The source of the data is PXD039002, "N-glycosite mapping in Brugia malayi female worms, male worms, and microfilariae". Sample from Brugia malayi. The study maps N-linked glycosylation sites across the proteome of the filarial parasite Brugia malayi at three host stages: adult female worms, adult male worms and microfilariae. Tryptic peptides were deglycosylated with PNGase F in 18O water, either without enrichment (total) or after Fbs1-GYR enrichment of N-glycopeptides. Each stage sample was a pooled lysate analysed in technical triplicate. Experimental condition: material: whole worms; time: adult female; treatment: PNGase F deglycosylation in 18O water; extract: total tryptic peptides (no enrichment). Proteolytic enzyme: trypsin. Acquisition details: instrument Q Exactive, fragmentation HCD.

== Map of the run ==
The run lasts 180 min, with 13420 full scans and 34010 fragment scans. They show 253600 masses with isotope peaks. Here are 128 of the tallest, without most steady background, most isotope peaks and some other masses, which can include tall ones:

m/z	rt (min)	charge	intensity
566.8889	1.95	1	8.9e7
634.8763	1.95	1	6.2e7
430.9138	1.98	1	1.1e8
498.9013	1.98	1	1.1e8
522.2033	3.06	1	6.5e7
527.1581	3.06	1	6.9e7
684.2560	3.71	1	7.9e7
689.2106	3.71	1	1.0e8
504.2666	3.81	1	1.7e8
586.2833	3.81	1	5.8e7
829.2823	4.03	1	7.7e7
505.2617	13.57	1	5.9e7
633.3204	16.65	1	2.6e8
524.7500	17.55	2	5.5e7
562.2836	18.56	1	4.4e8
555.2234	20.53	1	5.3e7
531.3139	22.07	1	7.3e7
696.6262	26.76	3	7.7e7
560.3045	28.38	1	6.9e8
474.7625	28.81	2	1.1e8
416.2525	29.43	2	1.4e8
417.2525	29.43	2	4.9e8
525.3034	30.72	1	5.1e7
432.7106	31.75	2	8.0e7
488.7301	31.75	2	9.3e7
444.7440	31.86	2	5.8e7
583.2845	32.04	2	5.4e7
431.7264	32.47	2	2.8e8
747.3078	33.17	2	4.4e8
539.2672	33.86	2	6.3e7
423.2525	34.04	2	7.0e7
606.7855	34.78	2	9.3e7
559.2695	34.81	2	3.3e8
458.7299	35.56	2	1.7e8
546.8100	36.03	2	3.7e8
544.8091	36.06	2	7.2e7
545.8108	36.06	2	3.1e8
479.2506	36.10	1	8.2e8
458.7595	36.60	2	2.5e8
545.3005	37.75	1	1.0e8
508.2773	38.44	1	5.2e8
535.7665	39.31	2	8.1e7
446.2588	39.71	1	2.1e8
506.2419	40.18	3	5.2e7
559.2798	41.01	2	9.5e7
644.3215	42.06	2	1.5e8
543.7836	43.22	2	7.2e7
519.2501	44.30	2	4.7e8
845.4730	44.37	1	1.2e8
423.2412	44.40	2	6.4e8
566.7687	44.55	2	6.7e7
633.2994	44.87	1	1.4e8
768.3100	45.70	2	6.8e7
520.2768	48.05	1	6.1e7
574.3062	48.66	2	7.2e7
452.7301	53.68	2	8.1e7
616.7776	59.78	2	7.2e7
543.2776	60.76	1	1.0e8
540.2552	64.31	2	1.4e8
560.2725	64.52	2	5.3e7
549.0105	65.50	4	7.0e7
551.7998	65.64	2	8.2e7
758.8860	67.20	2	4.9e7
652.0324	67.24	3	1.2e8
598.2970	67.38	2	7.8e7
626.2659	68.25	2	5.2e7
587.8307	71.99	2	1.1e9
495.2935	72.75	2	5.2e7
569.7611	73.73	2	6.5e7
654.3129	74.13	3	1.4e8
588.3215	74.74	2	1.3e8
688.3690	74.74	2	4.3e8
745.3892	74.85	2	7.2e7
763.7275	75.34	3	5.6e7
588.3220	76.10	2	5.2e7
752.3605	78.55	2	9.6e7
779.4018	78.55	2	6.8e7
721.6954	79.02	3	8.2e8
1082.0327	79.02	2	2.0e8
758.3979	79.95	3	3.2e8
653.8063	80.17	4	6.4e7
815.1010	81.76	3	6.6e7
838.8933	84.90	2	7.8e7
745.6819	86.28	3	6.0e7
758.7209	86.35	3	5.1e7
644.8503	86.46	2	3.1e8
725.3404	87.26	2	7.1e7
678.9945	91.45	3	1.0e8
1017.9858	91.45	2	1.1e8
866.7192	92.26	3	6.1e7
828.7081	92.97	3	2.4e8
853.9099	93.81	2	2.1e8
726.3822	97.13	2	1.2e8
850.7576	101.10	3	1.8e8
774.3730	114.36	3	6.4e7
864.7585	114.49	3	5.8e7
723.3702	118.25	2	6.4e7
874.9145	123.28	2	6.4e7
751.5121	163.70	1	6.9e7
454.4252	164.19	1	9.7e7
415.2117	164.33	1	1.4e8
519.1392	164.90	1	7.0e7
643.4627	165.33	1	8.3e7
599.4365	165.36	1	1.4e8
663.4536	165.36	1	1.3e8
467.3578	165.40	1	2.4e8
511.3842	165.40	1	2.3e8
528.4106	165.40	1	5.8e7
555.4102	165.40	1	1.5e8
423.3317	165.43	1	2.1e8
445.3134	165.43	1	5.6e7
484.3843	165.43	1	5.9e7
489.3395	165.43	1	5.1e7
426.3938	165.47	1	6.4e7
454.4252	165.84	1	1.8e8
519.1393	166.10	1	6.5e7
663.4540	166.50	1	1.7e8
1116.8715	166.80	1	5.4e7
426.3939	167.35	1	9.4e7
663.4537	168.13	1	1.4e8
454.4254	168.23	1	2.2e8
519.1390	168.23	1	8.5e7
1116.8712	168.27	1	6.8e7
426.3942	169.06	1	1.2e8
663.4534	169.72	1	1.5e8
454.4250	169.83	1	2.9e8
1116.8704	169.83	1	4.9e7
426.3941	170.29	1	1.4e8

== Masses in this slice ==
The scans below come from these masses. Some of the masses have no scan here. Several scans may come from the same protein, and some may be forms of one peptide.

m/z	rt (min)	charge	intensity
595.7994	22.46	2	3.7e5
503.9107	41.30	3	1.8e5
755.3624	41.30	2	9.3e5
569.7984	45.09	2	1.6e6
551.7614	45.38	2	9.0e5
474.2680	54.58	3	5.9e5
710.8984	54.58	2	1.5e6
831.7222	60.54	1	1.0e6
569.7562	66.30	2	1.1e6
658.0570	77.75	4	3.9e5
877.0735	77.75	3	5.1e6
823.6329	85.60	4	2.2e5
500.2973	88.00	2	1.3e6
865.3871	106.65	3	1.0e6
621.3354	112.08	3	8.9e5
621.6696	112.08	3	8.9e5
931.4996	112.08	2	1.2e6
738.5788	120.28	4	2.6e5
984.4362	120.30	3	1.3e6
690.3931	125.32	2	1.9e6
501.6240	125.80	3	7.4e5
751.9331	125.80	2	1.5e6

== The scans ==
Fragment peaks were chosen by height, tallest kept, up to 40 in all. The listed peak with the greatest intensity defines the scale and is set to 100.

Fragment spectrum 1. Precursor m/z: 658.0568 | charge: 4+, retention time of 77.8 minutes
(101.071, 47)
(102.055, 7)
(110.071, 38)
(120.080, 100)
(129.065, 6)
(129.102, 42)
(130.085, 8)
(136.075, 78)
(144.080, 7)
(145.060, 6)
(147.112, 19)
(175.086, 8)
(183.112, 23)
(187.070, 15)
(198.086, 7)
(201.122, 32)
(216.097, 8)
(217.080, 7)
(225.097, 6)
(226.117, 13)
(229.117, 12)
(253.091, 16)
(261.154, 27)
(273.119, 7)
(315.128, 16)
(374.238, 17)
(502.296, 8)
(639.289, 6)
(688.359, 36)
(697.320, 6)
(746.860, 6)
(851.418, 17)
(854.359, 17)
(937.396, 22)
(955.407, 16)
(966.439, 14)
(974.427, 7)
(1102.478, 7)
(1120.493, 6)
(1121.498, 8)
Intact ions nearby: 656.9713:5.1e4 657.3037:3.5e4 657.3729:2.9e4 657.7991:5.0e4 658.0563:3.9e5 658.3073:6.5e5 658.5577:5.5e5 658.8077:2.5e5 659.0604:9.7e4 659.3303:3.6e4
Labelled peaks:
  147.112 y_1 +K
  261.154 y_2 +N
  374.238 y_3 +L
  502.296 y_4 +Q
  688.359 y_6 +GE
  851.418 y_7 +Y
  966.439 y_8 +D
  229.117 b_2 +EV
  1120.493 b_9
  129.102 y_1-H2O
  130.085 y_1-NH3
  1121.498 y_10-NH3
  854.359 b_7-H2O
  955.407 b_8-H2O
  1102.478 b_9-H2O
  102.055 a_1
  201.122 a_2
  145.060 internal GS
  187.070 internal GE
  198.086 internal SQ-H2O
  216.097 internal SQ
  217.080 internal DT
  225.097 internal DH-CO
  253.091 internal DH
  273.119 internal GSQ
  315.128 internal GEQ
  101.071 imm. Q
  110.071 imm. H
  120.080 imm. F
  136.075 imm. Y
Sequence: EVLDHYDTFVGSQATDYGEQLNK
Probability correct: 90%

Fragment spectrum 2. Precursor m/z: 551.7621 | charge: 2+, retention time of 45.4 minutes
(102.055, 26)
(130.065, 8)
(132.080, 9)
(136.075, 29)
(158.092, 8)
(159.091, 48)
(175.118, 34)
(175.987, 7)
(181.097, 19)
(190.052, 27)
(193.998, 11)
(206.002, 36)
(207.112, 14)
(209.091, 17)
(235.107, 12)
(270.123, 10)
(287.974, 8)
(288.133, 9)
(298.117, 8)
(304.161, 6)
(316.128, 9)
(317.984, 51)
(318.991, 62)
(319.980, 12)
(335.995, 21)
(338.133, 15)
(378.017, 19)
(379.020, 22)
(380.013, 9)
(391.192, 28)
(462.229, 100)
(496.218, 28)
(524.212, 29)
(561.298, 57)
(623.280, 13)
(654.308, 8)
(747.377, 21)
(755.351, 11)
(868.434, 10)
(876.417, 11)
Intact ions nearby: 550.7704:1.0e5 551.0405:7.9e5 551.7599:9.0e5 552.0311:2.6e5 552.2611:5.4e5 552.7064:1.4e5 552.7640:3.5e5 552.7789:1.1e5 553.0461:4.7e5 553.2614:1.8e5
Labelled peaks:
  175.118 y_1 +R
  304.161 y_2 +E
  391.192 y_3 +S
  462.229 y_4 +A
  561.298 y_5 +V
  747.377 y_6 +W
  876.417 y_7 +E
  158.092 y_1-NH3
  209.091 b_2-H2O
  338.133 b_3-H2O
  524.212 b_4-H2O
  623.280 b_5-H2O
  102.055 a_1
  288.133 internal EW-CO
  298.117 internal EW-H2O
  316.128 internal EW
  159.091 imm. W
Sequence: EPEWVASER
Probability correct: 99%

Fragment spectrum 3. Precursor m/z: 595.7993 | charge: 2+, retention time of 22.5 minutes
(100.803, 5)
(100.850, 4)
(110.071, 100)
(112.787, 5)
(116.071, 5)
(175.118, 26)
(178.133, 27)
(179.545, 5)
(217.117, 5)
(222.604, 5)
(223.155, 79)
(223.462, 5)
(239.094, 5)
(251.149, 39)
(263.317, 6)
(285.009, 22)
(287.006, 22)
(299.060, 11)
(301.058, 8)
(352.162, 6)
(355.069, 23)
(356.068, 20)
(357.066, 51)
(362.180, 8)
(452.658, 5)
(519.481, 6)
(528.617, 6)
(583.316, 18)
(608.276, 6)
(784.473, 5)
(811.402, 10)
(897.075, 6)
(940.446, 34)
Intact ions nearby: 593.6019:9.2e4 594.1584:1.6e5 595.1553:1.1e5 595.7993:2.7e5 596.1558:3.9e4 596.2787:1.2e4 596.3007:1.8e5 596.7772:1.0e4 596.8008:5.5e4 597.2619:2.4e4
Labelled peaks:
  175.118 y_1 +R
  583.316 y_5
  811.402 y_7 +NN
  940.446 y_8 +E
  251.149 b_2 +HI
  608.276 b_5 +ENN
  362.180 b_3-H2O
  223.155 a_2
  110.071 imm. H
Sequence: HIENNPPVDR
Probability correct: 90%

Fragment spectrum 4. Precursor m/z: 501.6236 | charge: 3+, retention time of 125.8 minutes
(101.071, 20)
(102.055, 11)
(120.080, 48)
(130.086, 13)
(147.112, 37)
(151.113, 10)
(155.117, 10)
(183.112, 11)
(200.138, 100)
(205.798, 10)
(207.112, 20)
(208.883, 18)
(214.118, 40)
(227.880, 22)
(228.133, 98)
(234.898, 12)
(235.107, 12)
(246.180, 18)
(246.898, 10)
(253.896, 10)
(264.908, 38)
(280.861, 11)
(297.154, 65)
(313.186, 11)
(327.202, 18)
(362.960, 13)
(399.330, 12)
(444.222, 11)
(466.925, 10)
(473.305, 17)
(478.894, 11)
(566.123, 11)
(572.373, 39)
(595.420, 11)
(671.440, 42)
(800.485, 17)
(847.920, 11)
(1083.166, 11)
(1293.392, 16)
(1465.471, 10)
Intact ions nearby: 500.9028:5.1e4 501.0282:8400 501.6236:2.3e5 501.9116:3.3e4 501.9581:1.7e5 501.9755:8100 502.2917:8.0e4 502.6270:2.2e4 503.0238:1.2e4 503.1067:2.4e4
Labelled peaks:
  147.112 y_1 +K
  246.180 y_2 +V
  473.305 y_4 +NI
  572.373 y_5 +V
  671.440 y_6 +V
  800.485 y_7 +E
  228.133 b_2 +NL
  130.086 y_1-NH3
  297.154 b_3-H2O
  444.222 b_4-H2O
  200.138 a_2
  207.112 internal SF-CO
  214.118 internal VN
  235.107 internal SF
  313.186 internal VVN
  327.202 internal VNI
  101.071 imm. Q
  102.055 imm. E
  120.080 imm. F
Sequence: NLSFLQEVVNIVK
Probability correct: 99%

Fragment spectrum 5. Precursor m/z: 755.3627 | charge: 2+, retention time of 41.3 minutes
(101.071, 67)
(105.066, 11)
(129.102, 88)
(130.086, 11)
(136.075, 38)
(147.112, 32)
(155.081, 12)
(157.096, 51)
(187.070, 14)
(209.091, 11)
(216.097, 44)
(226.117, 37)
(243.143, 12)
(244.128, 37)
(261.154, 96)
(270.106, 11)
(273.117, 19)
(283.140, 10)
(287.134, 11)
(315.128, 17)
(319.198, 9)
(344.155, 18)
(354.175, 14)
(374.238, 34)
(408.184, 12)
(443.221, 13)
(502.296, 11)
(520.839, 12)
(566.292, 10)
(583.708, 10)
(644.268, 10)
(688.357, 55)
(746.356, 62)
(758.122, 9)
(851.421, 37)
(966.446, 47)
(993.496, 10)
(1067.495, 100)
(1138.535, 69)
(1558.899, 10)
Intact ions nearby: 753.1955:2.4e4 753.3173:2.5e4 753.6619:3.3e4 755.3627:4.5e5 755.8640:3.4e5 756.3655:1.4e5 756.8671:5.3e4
Against scan 1, this peptide measures about 1119.49 Da lighter. Recurring here: scan 1's y_1, y_2, y_3, y_4, y_6, y_7 and y_8.
Labelled peaks:
  147.112 y_1 +K
  261.154 y_2 +N
  374.238 y_3 +L
  502.296 y_4 +Q
  688.357 y_6 +GE
  851.421 y_7 +Y
  966.446 y_8 +D
  1067.495 y_9 +T
  1138.535 y_10 +A
  157.096 b_2 +VG
  244.128 b_3 +S
  443.221 b_5 +QA
  130.086 y_1-NH3
  243.143 y_2-H2O
  226.117 b_3-H2O
  354.175 b_4-H2O
  129.102 a_2
  746.356 precursor-H2O++
  187.070 internal GE
  216.097 internal SQ
  273.117 internal GSQ
  287.134 internal SQA
  315.128 internal GEQ
  344.155 internal GSQA
  101.071 imm. Q
  136.075 imm. Y
Sequence: VGSQATDYGEQLNK
Probability correct: 99%

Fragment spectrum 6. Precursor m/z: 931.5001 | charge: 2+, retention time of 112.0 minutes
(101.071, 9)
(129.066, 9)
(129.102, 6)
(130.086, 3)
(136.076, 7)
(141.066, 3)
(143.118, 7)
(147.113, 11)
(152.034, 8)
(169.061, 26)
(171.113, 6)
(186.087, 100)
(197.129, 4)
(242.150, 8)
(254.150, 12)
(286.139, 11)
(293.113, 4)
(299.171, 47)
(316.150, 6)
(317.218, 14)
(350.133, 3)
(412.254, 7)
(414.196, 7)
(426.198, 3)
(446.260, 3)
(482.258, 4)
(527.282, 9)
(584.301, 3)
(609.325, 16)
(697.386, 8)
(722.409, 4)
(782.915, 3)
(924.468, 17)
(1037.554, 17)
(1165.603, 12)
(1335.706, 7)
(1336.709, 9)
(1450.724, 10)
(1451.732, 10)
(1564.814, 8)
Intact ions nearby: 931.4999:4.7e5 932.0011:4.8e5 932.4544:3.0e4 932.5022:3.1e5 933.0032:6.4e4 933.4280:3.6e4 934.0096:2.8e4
Labelled peaks:
  147.113 y_1 +K
  317.218 y_3 +GL
  446.260 y_4 +E
  609.325 y_5 +Y
  722.409 y_6 +I
  924.468 y_8 +SD
  1037.554 y_9 +L
  1165.603 y_10 +Q
  1335.706 y_12 +GL
  186.087 b_2 +GQ
  299.171 b_3 +I
  412.254 b_4 +L
  527.282 b_5 +D
  584.301 b_6 +G
  697.386 b_7 +L
  129.102 y_1-H2O
  130.086 y_1-NH3
  169.061 b_2-NH3
  143.118 internal GL-CO
  171.113 internal GL
  242.150 internal QI
  286.139 internal LDG
  293.113 internal YE
  316.150 internal LSD
  350.133 internal YEG
  414.196 internal DGLQ
  101.071 imm. Q
  136.076 imm. Y
  1336.709 y_12 isotope
Sequence: GQILDGLQLSDIYEGLK
Probability correct: 99%

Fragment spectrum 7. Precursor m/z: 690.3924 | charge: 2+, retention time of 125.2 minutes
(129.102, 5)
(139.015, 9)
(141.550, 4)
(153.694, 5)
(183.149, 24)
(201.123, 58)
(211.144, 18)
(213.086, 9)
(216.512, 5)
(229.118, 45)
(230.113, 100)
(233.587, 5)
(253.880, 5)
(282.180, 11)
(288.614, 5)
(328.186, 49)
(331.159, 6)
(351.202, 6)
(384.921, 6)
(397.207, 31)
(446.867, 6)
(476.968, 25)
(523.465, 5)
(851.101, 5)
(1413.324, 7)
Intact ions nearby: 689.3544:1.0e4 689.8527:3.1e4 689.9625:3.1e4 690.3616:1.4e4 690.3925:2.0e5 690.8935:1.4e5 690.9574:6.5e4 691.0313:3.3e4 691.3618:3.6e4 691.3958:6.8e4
Labelled peaks:
  230.113 y_2 +PN
  331.159 y_3 +T
  229.118 b_2 +DI
  328.186 b_3 +V
  213.086 y_2-NH3
  201.123 a_2
  183.149 internal IP-CO
  211.144 internal IP
  282.180 internal PLA
  397.207 internal PLAD
Sequence: DIVIPLADVITPN
Probability correct: 75%
Runners-up: anything else (25%)

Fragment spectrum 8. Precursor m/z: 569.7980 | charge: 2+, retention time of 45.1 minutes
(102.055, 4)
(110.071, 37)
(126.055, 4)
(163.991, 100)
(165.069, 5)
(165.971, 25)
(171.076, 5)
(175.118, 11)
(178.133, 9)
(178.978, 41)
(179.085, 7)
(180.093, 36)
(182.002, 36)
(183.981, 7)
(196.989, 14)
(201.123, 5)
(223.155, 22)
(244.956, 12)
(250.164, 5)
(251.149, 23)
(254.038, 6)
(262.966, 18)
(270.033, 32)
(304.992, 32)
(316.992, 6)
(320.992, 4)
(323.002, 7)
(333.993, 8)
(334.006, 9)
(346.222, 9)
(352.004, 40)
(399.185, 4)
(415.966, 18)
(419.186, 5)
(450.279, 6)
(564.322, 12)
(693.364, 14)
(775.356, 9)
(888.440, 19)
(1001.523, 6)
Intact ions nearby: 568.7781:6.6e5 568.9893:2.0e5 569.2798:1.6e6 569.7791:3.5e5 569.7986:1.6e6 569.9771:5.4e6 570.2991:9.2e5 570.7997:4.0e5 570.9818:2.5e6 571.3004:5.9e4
Labelled peaks:
  175.118 y_1 +R
  419.186 y_3 +ED
  775.356 y_7
  888.440 y_8 +I
  1001.523 y_9 +L
  251.149 b_2 +HL
  346.222 b_3-H2O
  223.155 a_2
  102.055 imm. E
  110.071 imm. H
Sequence: HLIGIADEDR
Probability correct: 99%

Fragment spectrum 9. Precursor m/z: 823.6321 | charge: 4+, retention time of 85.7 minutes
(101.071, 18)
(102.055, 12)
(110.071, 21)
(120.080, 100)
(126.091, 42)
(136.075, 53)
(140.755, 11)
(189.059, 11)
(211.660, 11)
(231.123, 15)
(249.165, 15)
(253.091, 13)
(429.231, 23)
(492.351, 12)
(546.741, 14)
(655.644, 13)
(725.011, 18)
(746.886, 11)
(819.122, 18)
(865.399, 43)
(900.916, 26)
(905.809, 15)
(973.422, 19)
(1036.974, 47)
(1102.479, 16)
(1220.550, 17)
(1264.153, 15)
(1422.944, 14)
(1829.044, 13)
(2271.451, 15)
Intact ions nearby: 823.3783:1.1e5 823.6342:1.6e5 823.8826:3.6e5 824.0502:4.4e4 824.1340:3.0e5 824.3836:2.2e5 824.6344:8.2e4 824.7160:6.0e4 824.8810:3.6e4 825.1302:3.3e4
Labelled peaks:
  429.231 y_4
  865.399 y_15++
  900.916 y_16++ +A
  1036.974 y_19++ +GSQ
  973.422 b_8
  1102.479 b_9-H2O
  102.055 a_1
  819.122 precursor-H2O++++
  253.091 internal DH
  101.071 imm. Q
  110.071 imm. H
  120.080 imm. F
  136.075 imm. Y
Sequence: EVLDHYDTFVGSQATDYGEQLNKHDPAEL
Probability correct: 60%
Runners-up: anything else (40%)

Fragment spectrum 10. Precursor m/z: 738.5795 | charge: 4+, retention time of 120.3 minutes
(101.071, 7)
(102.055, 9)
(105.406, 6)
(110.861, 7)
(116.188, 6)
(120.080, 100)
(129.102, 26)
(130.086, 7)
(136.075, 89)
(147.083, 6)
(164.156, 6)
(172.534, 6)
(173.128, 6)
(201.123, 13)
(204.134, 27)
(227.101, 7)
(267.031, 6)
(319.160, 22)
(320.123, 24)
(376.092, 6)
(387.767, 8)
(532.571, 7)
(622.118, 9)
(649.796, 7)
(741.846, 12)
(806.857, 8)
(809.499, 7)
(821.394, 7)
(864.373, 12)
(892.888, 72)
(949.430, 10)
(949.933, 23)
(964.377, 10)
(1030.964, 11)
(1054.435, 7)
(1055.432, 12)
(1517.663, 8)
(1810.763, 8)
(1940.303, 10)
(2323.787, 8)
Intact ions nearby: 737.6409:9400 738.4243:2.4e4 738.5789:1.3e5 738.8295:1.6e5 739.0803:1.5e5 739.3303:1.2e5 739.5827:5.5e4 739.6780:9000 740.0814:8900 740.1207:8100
Labelled peaks:
  204.134 y_2 +GK
  319.160 y_3 +D
  821.394 y_7
  806.857 y_13++
  864.373 y_14++ +D
  892.888 y_15++ +G
  949.430 y_16++ +I
  1030.964 y_17++ +Y
  320.123 b_3 +DGF
  1054.435 b_9
  129.102 y_1-H2O
  130.086 y_1-NH3
  227.101 internal PE
  102.055 imm. E
  120.080 imm. F
  136.075 imm. Y
Sequence: DGFVDLDEYIGDMYRPEDYPELDGK
Probability correct: 90%

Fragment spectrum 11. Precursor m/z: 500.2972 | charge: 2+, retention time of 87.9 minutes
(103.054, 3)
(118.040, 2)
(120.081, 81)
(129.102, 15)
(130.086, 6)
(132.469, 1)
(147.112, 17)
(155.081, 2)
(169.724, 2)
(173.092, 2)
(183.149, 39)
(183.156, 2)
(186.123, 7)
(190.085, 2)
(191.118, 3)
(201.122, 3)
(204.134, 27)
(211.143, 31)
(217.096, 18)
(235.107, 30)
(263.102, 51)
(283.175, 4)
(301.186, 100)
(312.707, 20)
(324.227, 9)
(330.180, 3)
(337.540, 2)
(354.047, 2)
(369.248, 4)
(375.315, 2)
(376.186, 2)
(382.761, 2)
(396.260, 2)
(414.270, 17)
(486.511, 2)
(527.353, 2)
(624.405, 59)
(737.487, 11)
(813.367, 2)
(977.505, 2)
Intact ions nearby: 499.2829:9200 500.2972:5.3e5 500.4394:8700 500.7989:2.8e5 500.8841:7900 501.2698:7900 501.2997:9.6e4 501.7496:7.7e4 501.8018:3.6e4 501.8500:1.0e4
Labelled peaks:
  147.112 y_1 +K
  204.134 y_2 +G
  301.186 y_3 +P
  414.270 y_4 +L
  527.353 y_5 +I
  624.405 y_6 +P
  312.707 y_6++
  737.487 y_7 +I
  369.248 y_7++
  263.102 b_2 +FD
  376.186 b_3 +I
  129.102 y_1-H2O
  130.086 y_1-NH3
  186.123 y_2-H2O
  283.175 y_3-H2O
  396.260 y_4-H2O
  235.107 a_2
  155.081 internal PG
  183.149 internal IP-CO
  211.143 internal IP
  324.227 internal IPI
  120.081 imm. F
Sequence: FDIPILPGK
Probability correct: 99%

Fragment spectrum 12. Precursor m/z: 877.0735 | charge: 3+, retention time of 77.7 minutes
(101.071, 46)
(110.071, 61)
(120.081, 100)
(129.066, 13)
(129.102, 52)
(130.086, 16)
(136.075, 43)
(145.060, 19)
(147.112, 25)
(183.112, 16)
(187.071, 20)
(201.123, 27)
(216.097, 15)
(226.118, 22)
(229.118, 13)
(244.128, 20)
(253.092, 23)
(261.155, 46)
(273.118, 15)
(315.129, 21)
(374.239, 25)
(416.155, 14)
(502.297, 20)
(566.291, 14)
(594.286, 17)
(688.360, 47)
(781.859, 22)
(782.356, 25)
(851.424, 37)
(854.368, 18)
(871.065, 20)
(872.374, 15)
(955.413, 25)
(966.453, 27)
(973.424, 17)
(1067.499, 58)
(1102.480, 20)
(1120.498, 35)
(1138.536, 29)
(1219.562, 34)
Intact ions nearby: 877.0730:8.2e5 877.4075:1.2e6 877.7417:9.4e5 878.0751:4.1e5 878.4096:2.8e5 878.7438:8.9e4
Same neutral mass as scan 1, at another charge and at about the same time. Recurring here: that scan's b_9, y_1, y_2, y_3, y_4, y_6, y_7 and y_8.
Labelled peaks:
  147.112 y_1 +K
  261.155 y_2 +N
  374.239 y_3 +L
  502.297 y_4 +Q
  688.360 y_6 +GE
  851.424 y_7 +Y
  966.453 y_8 +D
  1067.499 y_9 +T
  1138.536 y_10 +A
  229.118 b_2 +EV
  594.286 b_5 +LDH
  872.374 b_7 +YD
  973.424 b_8 +T
  1120.498 b_9 +F
  1219.562 b_10 +V
  781.859 b_14++
  129.102 y_1-H2O
  130.086 y_1-NH3
  244.128 y_2-NH3
  854.368 b_7-H2O
  955.413 b_8-H2O
  1102.480 b_9-H2O
  201.123 a_2
  566.291 a_5
  871.065 precursor-H2O+++
  145.060 internal GS
  187.071 internal GE
  216.097 internal SQ
  253.092 internal DH
  273.118 internal GSQ
  315.129 internal GEQ
  416.155 internal DHY
  101.071 imm. Q
  110.071 imm. H
  120.081 imm. F
  136.075 imm. Y
  782.356 b_14++ isotope
Sequence: EVLDHYDTFVGSQATDYGEQLNK
Probability correct: 99%

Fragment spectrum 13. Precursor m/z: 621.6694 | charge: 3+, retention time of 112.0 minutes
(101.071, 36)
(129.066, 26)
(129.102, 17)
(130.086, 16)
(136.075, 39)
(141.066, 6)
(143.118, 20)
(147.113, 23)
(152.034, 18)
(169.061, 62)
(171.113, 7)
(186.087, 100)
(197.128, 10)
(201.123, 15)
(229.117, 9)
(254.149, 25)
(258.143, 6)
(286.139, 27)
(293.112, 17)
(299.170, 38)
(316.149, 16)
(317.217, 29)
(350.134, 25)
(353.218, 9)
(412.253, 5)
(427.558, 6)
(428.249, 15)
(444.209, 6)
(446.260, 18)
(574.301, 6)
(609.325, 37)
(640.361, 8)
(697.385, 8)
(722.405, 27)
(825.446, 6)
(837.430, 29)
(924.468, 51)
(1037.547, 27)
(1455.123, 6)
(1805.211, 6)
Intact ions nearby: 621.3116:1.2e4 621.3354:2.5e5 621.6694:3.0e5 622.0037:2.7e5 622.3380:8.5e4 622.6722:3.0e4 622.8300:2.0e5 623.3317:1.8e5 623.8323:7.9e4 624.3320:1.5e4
Labelled peaks:
  147.113 y_1 +K
  317.217 y_3 +GL
  446.260 y_4 +E
  609.325 y_5 +Y
  722.405 y_6 +I
  837.430 y_7 +D
  924.468 y_8 +S
  1037.547 y_9 +L
  186.087 b_2 +GQ
  299.170 b_3 +I
  412.253 b_4 +L
  697.385 b_7 +DGL
  825.446 b_8 +Q
  129.102 y_1-H2O
  130.086 y_1-NH3
  428.249 y_4-H2O
  574.301 y_10-H2O++
  169.061 b_2-NH3
  143.118 internal GL-CO
  171.113 internal GL
  201.123 internal LS
  229.117 internal LD
  286.139 internal LDG
  293.112 internal YE
  316.149 internal LSD
  350.134 internal YEG
  444.209 internal QLSD
  101.071 imm. Q
  136.075 imm. Y
Sequence: GQILDGLQLSDIYEGLK via the M+1 peak
Probability correct: 99%

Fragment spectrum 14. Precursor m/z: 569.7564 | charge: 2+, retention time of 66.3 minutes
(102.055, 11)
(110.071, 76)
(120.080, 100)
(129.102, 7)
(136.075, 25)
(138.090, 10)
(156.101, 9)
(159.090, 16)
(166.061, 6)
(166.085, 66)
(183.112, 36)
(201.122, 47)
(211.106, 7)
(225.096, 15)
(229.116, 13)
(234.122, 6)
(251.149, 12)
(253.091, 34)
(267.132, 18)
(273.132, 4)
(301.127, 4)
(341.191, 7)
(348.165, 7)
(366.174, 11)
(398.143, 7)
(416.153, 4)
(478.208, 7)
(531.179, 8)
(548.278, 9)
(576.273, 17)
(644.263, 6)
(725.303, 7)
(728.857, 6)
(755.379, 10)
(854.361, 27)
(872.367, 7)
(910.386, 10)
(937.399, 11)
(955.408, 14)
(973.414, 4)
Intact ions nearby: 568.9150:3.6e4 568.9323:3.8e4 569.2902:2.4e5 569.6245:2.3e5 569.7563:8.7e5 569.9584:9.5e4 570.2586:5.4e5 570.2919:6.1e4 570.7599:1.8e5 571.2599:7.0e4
Compared with scan 12, this peptide measures about 1490.70 Da lighter. Recurring here: scan 12's b_2, b_7 and b_8.
Labelled peaks:
  166.085 y_1 +F
  267.132 y_2 +T
  910.386 y_7
  229.116 b_2 +EV
  872.367 b_7
  973.414 b_8 +T
  211.106 b_2-H2O
  576.273 b_5-H2O
  854.361 b_7-H2O
  955.408 b_8-H2O
  478.208 b_8-H2O++
  102.055 a_1
  201.122 a_2
  225.096 internal DH-CO
  253.091 internal DH
  273.132 internal HY-CO
  301.127 internal HY
  366.174 internal LDH
  416.153 internal DHY
  531.179 internal DHYD
  110.071 imm. H
  120.080 imm. F
  136.075 imm. Y
Sequence: EVLDHYDTF
Probability correct: 50%
Runners-up: anything else (50%)

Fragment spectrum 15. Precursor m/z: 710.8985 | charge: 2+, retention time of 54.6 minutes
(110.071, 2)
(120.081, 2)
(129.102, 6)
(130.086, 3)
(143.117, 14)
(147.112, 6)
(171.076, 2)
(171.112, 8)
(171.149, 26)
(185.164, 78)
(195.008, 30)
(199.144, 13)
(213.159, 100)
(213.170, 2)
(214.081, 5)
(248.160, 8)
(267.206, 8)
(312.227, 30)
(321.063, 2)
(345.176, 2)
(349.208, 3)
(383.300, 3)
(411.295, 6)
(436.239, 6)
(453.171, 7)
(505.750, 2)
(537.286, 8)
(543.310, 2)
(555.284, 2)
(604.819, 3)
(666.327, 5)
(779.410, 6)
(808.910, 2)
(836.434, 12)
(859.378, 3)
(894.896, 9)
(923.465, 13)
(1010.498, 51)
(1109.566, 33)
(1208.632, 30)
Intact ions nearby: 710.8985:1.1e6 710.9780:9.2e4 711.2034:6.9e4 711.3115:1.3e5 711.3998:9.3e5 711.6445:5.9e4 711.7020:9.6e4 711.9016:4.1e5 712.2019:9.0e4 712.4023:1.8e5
Labelled peaks:
  147.112 y_1 +K
  248.160 y_2 +T
  349.208 y_3 +T
  436.239 y_4 +S
  537.286 y_5 +T
  666.327 y_6 +E
  779.410 y_7 +L
  836.434 y_8 +G
  923.465 y_9 +S
  1010.498 y_10 +S
  505.750 y_10++
  1109.566 y_11 +V
  555.284 y_11++
  1208.632 y_12 +V
  604.819 y_12++
  213.159 b_2 +IV
  312.227 b_3 +V
  411.295 b_4 +V
  129.102 y_1-H2O
  130.086 y_1-NH3
  185.164 a_2
  383.300 a_4
  143.117 internal GL-CO
  171.112 internal GL
  171.149 internal VV-CO
  199.144 internal VV
  345.176 internal SSGL
Sequence: IVVVSSGLETSTTK
Probability correct: 99%

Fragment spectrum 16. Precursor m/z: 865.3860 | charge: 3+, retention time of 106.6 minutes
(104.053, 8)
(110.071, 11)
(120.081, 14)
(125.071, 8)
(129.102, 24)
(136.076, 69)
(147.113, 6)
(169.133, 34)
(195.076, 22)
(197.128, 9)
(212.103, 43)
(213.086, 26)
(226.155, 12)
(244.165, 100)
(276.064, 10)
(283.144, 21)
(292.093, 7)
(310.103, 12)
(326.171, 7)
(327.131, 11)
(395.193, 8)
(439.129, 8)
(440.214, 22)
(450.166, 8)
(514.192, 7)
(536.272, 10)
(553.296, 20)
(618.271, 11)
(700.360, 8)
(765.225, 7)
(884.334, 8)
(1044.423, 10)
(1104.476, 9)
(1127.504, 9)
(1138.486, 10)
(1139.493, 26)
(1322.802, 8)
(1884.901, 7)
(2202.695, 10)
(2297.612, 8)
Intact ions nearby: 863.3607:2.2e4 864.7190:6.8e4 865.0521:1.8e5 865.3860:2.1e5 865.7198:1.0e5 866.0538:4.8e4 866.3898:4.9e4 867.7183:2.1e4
Labelled peaks:
  147.113 y_1 +K
  244.165 y_2 +P
  1127.504 y_10
  212.103 b_2 +NP
  327.131 b_3 +D
  440.214 b_4 +I
  553.296 b_5 +L
  700.360 b_6 +F
  1138.486 b_9 +YC(cam)D
  129.102 y_1-H2O
  226.155 y_2-H2O
  195.076 b_2-NH3
  310.103 b_3-NH3
  536.272 b_5-NH3
  169.133 internal PV-CO
  197.128 internal PV
  213.086 internal PD
  276.064 internal C(cam)D
  326.171 internal PDI
  439.129 internal YC(cam)D
  104.053 imm. M
  120.081 imm. F
  136.076 imm. Y
  1139.493 b_9 isotope
Sequence: NPDILFYC(cam)DPVMGDDGNYYVPK via the M+2 peak
Probability correct: 90%

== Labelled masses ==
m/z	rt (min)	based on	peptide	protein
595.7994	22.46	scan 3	HIENNPPVDR	Bma-pdxk-1
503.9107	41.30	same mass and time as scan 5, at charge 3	VGSQATDYGEQLNK	Bma-calu-1
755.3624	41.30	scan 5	VGSQATDYGEQLNK	Bma-calu-1
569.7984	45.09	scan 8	HLIGIADEDR	Bma-calu-1
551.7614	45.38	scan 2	EPEWVASER	Bma-calu-1
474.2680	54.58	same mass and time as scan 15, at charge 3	IVVVSSGLETSTTK	Bma-pdxk-1
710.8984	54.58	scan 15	IVVVSSGLETSTTK	Bma-pdxk-1
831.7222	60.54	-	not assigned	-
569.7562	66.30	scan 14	EVLDHYDTF (uncertain)	Bma-calu-1, if the peptide is right
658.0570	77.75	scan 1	EVLDHYDTFVGSQATDYGEQLNK	Bma-calu-1
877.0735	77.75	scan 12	EVLDHYDTFVGSQATDYGEQLNK	Bma-calu-1
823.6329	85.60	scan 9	EVLDHYDTFVGSQATDYGEQLNKHDPAEL (uncertain)	Bma-calu-1, if the peptide is right
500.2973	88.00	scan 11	FDIPILPGK	Bma-pdxk-1
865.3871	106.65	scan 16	NPDILFYC(cam)DPVMGDDGNYYVPK via the M+2 peak	Bma-pdxk-1
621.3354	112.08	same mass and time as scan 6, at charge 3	GQILDGLQLSDIYEGLK	Bma-pdxk-1
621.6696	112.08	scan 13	GQILDGLQLSDIYEGLK via the M+1 peak	Bma-pdxk-1
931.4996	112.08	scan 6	GQILDGLQLSDIYEGLK	Bma-pdxk-1
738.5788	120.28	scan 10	DGFVDLDEYIGDMYRPEDYPELDGK	Bma-calu-1
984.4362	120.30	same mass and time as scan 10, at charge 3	DGFVDLDEYIGDMYRPEDYPELDGK	Bma-calu-1
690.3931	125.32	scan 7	DIVIPLADVITPN (uncertain)	Bma-pdxk-1, if the peptide is right
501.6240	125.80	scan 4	NLSFLQEVVNIVK	Bma-pdxk-1
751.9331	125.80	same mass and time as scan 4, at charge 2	NLSFLQEVVNIVK	Bma-pdxk-1

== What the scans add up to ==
- Scans 1, 2, 5, 8, 10 and 12: 5 peptides of Reticulocalbin-3 (Bma-calu-1, A0A4E9ETW3). These scans cover residues 191-224, 262-271 and 279-301 of its 307 residues. Scans 9 and 14 may belong here too.
- Scans 3, 4, 6, 11, 13, 15 and 16: 6 peptides of Pyridoxal kinase (Bma-pdxk-1, A0A4E9FG83). These scans cover residues 12-21, 70-86, 103-115, 121-142, 194-207 and 226-234 of its 319 residues. Scan 7 may belong here too.